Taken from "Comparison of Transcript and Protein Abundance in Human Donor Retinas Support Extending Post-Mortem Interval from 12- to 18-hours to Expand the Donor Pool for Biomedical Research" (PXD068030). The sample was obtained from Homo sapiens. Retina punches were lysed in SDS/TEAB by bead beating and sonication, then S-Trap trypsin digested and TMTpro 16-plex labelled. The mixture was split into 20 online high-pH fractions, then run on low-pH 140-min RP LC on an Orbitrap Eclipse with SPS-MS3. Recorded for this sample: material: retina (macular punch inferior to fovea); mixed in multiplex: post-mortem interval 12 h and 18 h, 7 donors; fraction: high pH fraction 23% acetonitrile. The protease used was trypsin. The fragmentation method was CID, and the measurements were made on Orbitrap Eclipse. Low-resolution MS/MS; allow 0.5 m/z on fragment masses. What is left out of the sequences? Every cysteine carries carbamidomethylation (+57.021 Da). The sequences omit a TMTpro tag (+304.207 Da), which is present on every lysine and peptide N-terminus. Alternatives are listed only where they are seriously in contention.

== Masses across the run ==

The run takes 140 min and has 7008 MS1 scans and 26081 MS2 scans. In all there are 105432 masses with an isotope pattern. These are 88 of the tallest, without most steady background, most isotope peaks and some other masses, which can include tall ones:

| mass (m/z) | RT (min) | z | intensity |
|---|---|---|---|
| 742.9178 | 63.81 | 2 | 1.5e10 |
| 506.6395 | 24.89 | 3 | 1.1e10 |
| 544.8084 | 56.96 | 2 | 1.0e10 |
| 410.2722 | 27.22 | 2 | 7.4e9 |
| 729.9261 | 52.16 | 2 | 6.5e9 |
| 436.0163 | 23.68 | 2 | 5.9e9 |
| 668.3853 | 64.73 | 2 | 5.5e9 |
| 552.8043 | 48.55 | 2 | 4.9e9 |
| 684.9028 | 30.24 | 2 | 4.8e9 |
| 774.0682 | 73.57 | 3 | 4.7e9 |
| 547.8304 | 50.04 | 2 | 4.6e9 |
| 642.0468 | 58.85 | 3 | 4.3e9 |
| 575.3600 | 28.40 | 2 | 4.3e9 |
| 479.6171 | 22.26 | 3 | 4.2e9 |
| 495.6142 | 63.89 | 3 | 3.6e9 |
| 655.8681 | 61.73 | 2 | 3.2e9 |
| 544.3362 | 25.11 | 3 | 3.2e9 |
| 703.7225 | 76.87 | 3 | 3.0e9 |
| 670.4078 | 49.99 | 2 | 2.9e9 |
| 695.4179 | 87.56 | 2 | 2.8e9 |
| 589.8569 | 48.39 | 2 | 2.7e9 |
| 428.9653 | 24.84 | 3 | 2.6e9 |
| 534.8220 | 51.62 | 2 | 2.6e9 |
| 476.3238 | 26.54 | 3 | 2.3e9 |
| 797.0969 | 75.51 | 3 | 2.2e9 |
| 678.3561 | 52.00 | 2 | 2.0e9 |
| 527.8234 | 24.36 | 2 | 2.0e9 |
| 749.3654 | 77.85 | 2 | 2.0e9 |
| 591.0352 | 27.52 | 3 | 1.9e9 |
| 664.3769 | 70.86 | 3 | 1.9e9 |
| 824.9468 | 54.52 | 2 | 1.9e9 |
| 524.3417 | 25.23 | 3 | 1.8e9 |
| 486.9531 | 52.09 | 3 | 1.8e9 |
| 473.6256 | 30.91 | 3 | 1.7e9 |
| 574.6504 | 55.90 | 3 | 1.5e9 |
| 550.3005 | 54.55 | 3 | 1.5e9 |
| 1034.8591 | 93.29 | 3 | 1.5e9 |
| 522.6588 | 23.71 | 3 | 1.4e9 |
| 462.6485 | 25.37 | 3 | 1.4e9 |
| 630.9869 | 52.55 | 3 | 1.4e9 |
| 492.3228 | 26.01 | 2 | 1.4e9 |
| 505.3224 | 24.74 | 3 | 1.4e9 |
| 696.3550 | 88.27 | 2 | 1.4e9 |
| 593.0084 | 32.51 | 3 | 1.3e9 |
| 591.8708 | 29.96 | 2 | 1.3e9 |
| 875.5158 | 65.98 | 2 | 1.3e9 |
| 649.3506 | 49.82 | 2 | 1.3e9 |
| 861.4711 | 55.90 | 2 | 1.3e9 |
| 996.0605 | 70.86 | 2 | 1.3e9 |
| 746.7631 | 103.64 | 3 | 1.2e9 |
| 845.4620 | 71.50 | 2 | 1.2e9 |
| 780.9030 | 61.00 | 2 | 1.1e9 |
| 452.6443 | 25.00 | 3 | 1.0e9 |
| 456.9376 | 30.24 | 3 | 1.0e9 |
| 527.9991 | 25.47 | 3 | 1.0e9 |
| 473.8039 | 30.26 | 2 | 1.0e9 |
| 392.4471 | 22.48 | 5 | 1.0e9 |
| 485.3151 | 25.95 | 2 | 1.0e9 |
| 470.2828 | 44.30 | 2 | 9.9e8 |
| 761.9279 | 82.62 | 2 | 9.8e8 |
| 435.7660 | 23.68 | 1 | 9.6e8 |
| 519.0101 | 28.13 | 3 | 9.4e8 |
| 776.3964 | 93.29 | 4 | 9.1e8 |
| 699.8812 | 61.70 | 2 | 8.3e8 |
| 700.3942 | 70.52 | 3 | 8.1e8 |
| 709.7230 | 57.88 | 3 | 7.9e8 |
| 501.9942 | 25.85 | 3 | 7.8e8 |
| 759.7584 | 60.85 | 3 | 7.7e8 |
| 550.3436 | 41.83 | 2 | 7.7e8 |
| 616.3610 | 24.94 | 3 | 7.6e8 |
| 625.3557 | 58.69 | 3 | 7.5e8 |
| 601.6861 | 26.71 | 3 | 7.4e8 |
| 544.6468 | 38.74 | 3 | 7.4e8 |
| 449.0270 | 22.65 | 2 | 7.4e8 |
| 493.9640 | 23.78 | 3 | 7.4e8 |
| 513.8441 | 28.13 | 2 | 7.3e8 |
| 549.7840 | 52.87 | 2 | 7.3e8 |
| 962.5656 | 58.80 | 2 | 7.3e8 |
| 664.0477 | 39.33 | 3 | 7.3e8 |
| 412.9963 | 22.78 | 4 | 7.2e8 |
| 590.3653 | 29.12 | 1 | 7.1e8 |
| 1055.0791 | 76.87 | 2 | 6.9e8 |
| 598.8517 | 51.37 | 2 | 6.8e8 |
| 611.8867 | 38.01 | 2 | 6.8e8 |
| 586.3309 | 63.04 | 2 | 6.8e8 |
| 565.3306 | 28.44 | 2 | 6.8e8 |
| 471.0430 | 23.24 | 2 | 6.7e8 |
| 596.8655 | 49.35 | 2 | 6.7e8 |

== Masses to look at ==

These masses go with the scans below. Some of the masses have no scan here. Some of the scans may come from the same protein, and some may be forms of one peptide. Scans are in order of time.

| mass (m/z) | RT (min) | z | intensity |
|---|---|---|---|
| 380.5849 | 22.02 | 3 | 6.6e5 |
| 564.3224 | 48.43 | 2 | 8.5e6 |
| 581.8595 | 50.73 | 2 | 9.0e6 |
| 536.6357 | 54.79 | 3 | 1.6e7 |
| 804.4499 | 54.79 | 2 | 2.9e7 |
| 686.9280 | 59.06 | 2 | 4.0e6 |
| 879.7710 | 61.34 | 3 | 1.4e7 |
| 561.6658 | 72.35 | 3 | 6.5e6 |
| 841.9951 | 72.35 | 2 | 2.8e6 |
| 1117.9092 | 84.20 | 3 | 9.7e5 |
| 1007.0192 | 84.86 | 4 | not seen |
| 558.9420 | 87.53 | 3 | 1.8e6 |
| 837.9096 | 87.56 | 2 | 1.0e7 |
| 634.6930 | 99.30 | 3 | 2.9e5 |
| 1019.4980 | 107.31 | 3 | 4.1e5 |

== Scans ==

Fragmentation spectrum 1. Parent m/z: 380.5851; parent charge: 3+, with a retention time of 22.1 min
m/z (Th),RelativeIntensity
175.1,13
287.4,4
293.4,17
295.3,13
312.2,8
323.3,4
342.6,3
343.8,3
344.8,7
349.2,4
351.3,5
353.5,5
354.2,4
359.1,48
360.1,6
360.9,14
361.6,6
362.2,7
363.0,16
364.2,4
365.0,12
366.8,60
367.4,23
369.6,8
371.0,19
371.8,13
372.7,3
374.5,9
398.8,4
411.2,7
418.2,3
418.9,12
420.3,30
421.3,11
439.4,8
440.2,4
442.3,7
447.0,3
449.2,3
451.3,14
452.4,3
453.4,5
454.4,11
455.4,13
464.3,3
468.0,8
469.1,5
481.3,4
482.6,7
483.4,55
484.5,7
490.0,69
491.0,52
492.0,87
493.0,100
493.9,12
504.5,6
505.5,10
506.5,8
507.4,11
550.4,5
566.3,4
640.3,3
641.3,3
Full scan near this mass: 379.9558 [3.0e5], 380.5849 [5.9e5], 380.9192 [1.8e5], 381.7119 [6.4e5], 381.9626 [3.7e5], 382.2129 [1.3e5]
Assigned peaks: none made
Peptide: not identified

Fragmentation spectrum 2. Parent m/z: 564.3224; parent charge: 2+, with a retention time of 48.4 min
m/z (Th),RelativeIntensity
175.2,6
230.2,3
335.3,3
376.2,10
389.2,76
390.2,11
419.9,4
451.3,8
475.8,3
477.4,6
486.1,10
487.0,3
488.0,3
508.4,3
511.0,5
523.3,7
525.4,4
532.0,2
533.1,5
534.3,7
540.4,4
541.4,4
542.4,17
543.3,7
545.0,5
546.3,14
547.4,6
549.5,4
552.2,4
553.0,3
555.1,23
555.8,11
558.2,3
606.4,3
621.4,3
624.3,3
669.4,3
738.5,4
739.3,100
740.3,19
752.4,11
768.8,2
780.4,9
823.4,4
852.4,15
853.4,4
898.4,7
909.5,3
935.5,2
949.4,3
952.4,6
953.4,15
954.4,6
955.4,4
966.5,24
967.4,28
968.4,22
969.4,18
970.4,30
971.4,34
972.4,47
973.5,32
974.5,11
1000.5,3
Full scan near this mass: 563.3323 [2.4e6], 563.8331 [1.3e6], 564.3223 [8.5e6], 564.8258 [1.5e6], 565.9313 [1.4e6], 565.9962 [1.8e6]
Assigned peaks: y1 (175.2); b1 (376.2); y3 (389.2); y3 iso1 (390.2); b2 (523.3); precursor-H2O(2+) (555.1); b3-H2O (606.4); b3 (624.3); b4 (739.3); b4 iso1 (740.3); y6 (752.4); b5 (852.4); b5 iso1 (853.4); b6-H2O (935.5); b6 (953.4); b6 iso1 (954.4)
Peptide: AFTDLTR (very high)
Protein: Ras-related protein Rab-39B (RAB39B, Q96DA2)

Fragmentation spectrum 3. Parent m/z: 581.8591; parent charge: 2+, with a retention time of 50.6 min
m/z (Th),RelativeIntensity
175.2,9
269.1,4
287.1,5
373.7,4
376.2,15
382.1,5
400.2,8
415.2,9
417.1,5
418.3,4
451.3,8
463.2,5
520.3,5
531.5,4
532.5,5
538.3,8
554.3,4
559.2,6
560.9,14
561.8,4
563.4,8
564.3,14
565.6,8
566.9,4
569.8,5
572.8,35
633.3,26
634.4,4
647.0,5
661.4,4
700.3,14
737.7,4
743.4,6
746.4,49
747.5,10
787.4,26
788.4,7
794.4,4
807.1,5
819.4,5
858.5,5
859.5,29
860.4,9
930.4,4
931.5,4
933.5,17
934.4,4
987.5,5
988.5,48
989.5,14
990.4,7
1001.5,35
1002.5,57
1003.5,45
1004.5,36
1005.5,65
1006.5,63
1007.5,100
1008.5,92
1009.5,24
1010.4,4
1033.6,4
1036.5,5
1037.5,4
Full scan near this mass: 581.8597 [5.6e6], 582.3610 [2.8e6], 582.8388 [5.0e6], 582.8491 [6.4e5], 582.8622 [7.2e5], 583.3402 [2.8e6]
Assigned peaks: y1 (175.2); y2-NH3 (287.1); b1 (376.2); y3-NH3 (400.2); y3 (417.1); b2 (463.2); b3 (520.3); precursor-H2O(2+) (572.8); b4 (633.3); b4 iso1 (634.4); y6 (700.3); b5 (746.4); b5 iso1 (747.5); y7 (787.4); y7 iso1 (788.4); b6 (859.5); b6 iso1 (860.4); b7 (988.5); b7 iso1 (989.5)
Peptide: ASGLLLER (very high)
Protein: Methyltransferase-like 26 (METTL26, Q96S19)

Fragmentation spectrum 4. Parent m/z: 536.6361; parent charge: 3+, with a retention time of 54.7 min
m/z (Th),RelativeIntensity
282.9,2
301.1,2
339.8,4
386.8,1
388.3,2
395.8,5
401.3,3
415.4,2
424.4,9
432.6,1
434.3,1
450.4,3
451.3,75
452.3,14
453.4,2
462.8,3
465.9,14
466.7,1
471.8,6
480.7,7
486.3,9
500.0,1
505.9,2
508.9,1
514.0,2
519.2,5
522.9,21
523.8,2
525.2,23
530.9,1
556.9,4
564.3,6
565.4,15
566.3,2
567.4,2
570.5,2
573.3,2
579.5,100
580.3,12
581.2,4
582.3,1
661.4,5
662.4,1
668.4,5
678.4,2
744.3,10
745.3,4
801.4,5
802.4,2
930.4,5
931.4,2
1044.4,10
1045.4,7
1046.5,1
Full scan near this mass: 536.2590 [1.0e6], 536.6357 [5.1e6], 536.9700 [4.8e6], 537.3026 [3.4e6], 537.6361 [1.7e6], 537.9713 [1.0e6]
Assigned peaks: y3(2+) (339.8); b4(2+) (401.3); y1 (451.3); y1 iso1 (452.3); b5(2+) (465.9); b6(2+) (522.9); y2 (564.3); b7(2+) (579.5); y3-NH3 (661.4); y3-NH3 iso1 (662.4); y3 (678.4); b3 (744.3); b3 iso1 (745.3); b4 (801.4); b4 iso1 (802.4); b5 (930.4); b5 iso1 (931.4); b6 (1044.4); b6 iso1 (1045.4)
Peptide: EFYGENIK (very high)
Protein: Aldehyde dehydrogenase family 3 member A2 (ALDH3A2, P51648)

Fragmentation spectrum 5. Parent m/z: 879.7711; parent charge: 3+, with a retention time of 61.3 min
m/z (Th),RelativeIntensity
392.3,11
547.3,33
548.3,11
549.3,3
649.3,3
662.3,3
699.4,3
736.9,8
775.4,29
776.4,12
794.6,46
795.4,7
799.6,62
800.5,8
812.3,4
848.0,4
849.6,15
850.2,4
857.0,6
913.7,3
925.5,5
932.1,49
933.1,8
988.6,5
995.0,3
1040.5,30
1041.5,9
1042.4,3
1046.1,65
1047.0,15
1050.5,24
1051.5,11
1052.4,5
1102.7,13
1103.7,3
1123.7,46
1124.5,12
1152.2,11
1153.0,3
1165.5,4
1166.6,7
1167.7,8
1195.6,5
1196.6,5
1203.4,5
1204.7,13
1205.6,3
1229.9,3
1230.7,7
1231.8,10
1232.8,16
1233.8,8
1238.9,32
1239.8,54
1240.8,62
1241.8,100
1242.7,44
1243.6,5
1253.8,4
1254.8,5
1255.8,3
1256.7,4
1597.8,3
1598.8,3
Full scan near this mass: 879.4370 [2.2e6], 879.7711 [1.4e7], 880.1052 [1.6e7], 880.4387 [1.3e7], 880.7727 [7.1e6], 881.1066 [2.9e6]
Assigned peaks: b1 (392.3); y4 (547.3); y4 iso1 (548.3); b3 (649.3); y5 (662.3); b7(2+) (736.9); y6 (775.4); y6 iso1 (776.4); b8(2+) (794.6); y10(2+) (799.6); b4 (812.3); y11-H2O(2+) (848.0); y11(2+) (857.0); y12(2+) (913.7); b5 (925.5); b10(2+) (932.1); b11(2+) (988.6); y13(2+) (995.0); b6 (1040.5); b6 iso1 (1041.5); b12(2+) (1046.1); y8 (1050.5); y8 iso1 (1051.5); b13(2+) (1102.7); y15(2+) (1123.7); b14(2+) (1152.2); y9 (1165.5); y10 (1597.8); y10 iso1 (1598.8)
Peptide: SPCYIDKDCDLDIVCR (very high)
Protein: Aldehyde dehydrogenase family 3 member A2 (ALDH3A2, P51648)

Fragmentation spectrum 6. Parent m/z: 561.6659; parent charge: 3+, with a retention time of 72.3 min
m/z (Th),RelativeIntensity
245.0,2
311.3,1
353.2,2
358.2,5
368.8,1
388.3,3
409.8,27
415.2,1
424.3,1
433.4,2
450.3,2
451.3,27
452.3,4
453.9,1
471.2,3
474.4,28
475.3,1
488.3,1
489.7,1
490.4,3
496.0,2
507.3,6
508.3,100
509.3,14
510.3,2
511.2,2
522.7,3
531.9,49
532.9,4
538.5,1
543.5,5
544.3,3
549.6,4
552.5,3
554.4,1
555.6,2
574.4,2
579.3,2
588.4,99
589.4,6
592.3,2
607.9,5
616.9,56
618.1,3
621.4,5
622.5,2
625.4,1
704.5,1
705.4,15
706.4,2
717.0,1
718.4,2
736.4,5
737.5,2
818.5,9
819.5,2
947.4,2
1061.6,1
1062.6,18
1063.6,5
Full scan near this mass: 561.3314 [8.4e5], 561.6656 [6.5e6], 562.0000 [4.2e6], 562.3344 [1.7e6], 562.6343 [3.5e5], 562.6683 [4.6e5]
Assigned peaks: b5(2+) (409.8); y1 (451.3); y1 iso1 (452.3); b6(2+) (474.4); y2 (508.3); y2 iso1 (509.3); b7(2+) (531.9); b8-H2O(2+) (579.3); b8(2+) (588.4); b3 (592.3); b9-H2O(2+) (607.9); b9(2+) (616.9); y3 (621.4); y3 iso1 (622.5); b4 (705.4); b4 iso1 (706.4); y4 (736.4); y4 iso1 (737.5); b5 (818.5); b5 iso1 (819.5); b7 (1062.6); b7 iso1 (1063.6)
Peptide: DTALLEDLGK (very high)
Protein: Methyltransferase-like 26 (METTL26, Q96S19)

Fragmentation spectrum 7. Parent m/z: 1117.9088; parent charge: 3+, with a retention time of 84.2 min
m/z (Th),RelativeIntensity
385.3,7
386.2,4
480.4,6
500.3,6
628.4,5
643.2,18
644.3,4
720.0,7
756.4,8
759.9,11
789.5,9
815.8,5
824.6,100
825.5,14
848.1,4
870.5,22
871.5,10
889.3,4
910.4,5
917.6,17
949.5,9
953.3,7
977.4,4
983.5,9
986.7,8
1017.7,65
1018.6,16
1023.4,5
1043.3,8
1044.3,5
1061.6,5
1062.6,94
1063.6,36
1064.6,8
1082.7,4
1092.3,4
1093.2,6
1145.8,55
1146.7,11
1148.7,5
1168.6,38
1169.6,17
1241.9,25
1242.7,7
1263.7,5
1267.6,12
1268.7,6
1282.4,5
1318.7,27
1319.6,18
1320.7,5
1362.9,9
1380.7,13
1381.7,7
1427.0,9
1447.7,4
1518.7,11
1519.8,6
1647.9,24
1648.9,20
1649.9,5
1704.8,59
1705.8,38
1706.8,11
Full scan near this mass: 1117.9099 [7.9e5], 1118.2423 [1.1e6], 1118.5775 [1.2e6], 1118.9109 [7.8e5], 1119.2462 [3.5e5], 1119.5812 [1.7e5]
Assigned peaks: y3 (385.3); y4 (500.3); y5 (628.4); y6 (756.4); b11(2+) (759.9); b5 (789.5); y15(2+) (824.6); y7 (870.5); y7 iso1 (871.5); y17(2+) (917.6); b6 (949.5); y18(2+) (953.3); b16-H2O(2+) (977.4); y8 (983.5); b16(2+) (986.7); b17(2+) (1043.3); b7 (1062.6); b7 iso1 (1063.6); y21(2+) (1145.8); y10 (1168.6); y10 iso1 (1169.6); b21(2+) (1241.9); y11 (1267.6); y11 iso1 (1268.7); y23(2+) (1282.4); b23(2+) (1362.9); y12 (1380.7); y12 iso1 (1381.7); b24(2+) (1427.0); b10 (1447.7); b11 (1518.7); b11 iso1 (1519.8); y15 (1647.9); y15 iso1 (1648.9); b13 (1704.8); b13 iso1 (1705.8)
Peptide: DAQGLCIPCQAGEPGLLVGQINQQDPLR (very high)
Protein: Long-chain fatty acid transport protein 1 (SLC27A1, Q6PCB7)

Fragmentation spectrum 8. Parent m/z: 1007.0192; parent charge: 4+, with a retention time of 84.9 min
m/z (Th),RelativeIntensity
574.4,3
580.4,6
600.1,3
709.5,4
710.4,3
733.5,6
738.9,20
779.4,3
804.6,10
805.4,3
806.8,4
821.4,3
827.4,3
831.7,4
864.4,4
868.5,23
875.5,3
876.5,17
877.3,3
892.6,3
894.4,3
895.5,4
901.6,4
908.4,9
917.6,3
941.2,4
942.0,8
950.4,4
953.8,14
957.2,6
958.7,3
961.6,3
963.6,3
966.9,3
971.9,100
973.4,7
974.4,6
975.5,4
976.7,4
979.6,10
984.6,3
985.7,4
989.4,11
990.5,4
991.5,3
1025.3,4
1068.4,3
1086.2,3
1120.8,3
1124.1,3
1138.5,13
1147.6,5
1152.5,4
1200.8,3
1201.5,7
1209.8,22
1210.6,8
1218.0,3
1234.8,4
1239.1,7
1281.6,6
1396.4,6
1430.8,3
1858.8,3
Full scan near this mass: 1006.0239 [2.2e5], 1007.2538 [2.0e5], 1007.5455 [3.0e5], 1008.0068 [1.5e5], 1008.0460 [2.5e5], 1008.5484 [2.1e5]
Assigned peaks: none made
Peptide: no confident match

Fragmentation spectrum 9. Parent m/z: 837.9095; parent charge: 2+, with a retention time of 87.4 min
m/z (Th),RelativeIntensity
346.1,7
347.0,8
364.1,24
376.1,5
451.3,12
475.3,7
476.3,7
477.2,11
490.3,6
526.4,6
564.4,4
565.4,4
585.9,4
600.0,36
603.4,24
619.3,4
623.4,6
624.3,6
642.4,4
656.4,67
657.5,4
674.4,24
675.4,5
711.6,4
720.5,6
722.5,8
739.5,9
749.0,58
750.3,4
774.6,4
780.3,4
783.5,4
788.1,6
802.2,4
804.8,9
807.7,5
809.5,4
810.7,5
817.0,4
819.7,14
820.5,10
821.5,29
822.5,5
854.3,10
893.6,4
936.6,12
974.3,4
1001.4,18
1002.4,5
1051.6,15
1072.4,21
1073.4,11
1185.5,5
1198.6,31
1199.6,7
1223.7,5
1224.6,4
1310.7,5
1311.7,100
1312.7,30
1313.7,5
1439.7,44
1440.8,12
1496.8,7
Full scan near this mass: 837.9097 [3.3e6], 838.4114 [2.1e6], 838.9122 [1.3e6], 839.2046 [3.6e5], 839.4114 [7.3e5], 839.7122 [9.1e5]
Assigned peaks: y3-H2O (346.1); y3-NH3 (347.0); y3 (364.1); y4 (477.2); b2 (490.3); b3 (603.4); y5 (624.3); b4-H2O (656.4); b4 (674.4); b4 iso1 (675.4); y6 (739.5); b5 (821.5); b5 iso1 (822.5); y7 (854.3); b6 (936.6); y8 (1001.4); y8 iso1 (1002.4); b7 (1051.6); y9 (1072.4); y9 iso1 (1073.4); y10 (1185.5); b8 (1198.6); b8 iso1 (1199.6); b9 (1311.7); b9 iso1 (1312.7); b10 (1439.7); b10 iso1 (1440.8); b11 (1496.8)
Peptide: GQIAFDDFIQGC (very high)
Protein: Programmed cell death protein 6 (PDCD6, O75340)

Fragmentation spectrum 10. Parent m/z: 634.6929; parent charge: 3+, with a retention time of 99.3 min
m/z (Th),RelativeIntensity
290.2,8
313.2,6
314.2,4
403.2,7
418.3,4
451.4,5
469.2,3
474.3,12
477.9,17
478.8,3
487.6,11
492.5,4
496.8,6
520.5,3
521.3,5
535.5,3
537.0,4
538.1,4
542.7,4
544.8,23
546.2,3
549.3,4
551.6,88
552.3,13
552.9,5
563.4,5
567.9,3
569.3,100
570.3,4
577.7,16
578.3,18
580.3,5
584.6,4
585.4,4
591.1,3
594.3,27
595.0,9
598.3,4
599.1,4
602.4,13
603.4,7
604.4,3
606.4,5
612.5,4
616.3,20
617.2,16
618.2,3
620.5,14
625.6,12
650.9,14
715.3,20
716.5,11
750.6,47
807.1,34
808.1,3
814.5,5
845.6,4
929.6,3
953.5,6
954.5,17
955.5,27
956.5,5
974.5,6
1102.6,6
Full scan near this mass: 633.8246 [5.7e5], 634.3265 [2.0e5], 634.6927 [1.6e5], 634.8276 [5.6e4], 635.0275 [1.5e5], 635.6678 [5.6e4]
Assigned peaks: y2 (290.2); y3 (403.2); b1 (418.3); y4 (474.3); b7(2+) (544.8); b8(2+) or y10(2+) (594.3); y5 (602.4); y6 (715.3); b11(2+) (750.6); b12(2+) (807.1); y7 (814.5); b5 (845.6); y8 (929.6); b6-H2O (955.5)
Peptide: LQGLEQDVLQAIDR (very high)
Protein: NCK-interacting protein with SH3 domain (NCKIPSD, Q9NZQ3)

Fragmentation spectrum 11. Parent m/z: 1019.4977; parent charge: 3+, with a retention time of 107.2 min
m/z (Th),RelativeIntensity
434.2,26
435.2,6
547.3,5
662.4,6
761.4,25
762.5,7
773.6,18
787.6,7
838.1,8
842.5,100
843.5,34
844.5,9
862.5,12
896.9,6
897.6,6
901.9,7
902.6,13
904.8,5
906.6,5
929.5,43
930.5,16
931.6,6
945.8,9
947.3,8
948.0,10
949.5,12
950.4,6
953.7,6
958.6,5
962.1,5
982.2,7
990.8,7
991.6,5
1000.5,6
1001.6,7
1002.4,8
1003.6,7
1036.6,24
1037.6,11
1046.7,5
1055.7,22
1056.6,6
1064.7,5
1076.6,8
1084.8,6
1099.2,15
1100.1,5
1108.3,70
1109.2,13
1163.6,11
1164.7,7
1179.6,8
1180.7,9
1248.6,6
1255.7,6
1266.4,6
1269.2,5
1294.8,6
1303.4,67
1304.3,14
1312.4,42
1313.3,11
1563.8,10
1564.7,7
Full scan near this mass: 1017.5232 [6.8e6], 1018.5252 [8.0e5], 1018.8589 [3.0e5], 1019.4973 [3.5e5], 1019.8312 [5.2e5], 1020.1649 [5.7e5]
Assigned peaks: y4 (434.2); y4 iso1 (435.2); y5 (547.3); b3 (662.4); b4 (761.4); b4 iso1 (762.5); y8 (842.5); y8 iso1 (843.5); b5 (862.5); y9 (929.5); y9 iso1 (930.5); b6 (949.5); b6 iso1 (950.4); b7 (1036.6); b7 iso1 (1037.6); b17-H2O(2+) (1055.7); b17(2+) (1064.7); y10 (1076.6); b18-H2O(2+) (1099.2); b18(2+) (1108.3); y11 (1163.6); y11 iso1 (1164.7); b9 (1248.6); b21(2+) (1255.7); b22-H2O(2+) (1303.4); b22(2+) (1312.4); b12 (1563.8); b12 iso1 (1564.7)
Peptide: DIEVTSSPDDSIGCLSFSPPTLPGNF (very high)
Protein: mRNA export factor RAE1 (RAE1, P78406)

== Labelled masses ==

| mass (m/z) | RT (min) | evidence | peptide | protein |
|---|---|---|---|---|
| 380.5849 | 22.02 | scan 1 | unknown | - |
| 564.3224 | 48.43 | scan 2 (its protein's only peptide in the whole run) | AFTDLTR | RAB39B (rests on one peptide) |
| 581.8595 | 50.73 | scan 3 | ASGLLLER | METTL26 |
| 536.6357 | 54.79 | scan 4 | EFYGENIK | ALDH3A2 |
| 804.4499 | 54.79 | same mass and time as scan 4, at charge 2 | EFYGENIK | ALDH3A2 |
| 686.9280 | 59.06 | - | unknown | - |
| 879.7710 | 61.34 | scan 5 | SPCYIDKDCDLDIVCR | ALDH3A2 |
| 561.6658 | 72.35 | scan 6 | DTALLEDLGK | METTL26 |
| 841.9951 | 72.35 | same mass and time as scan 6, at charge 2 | DTALLEDLGK | METTL26 |
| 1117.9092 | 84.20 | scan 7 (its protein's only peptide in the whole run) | DAQGLCIPCQAGEPGLLVGQINQQDPLR | SLC27A1 (rests on one peptide) |
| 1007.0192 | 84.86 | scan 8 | unknown | - |
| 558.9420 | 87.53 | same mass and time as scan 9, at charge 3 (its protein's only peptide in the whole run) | GQIAFDDFIQGC | PDCD6 (rests on one peptide) |
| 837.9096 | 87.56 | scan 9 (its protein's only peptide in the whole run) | GQIAFDDFIQGC | PDCD6 (rests on one peptide) |
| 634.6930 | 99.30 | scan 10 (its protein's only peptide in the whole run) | LQGLEQDVLQAIDR | NCKIPSD (rests on one peptide) |
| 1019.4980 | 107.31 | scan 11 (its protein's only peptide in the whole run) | DIEVTSSPDDSIGCLSFSPPTLPGNF | RAE1 (rests on one peptide) |

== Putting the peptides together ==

- Scans 3 and 6: 2 peptides of Methyltransferase-like 26 (METTL26, Q96S19). These scans cover residues 171-188 of its 204 residues.
- Scans 4 and 5: 2 peptides of Aldehyde dehydrogenase family 3 member A2 (ALDH3A2, P51648). These scans cover residues 212-227 and 267-274 of its 485 residues.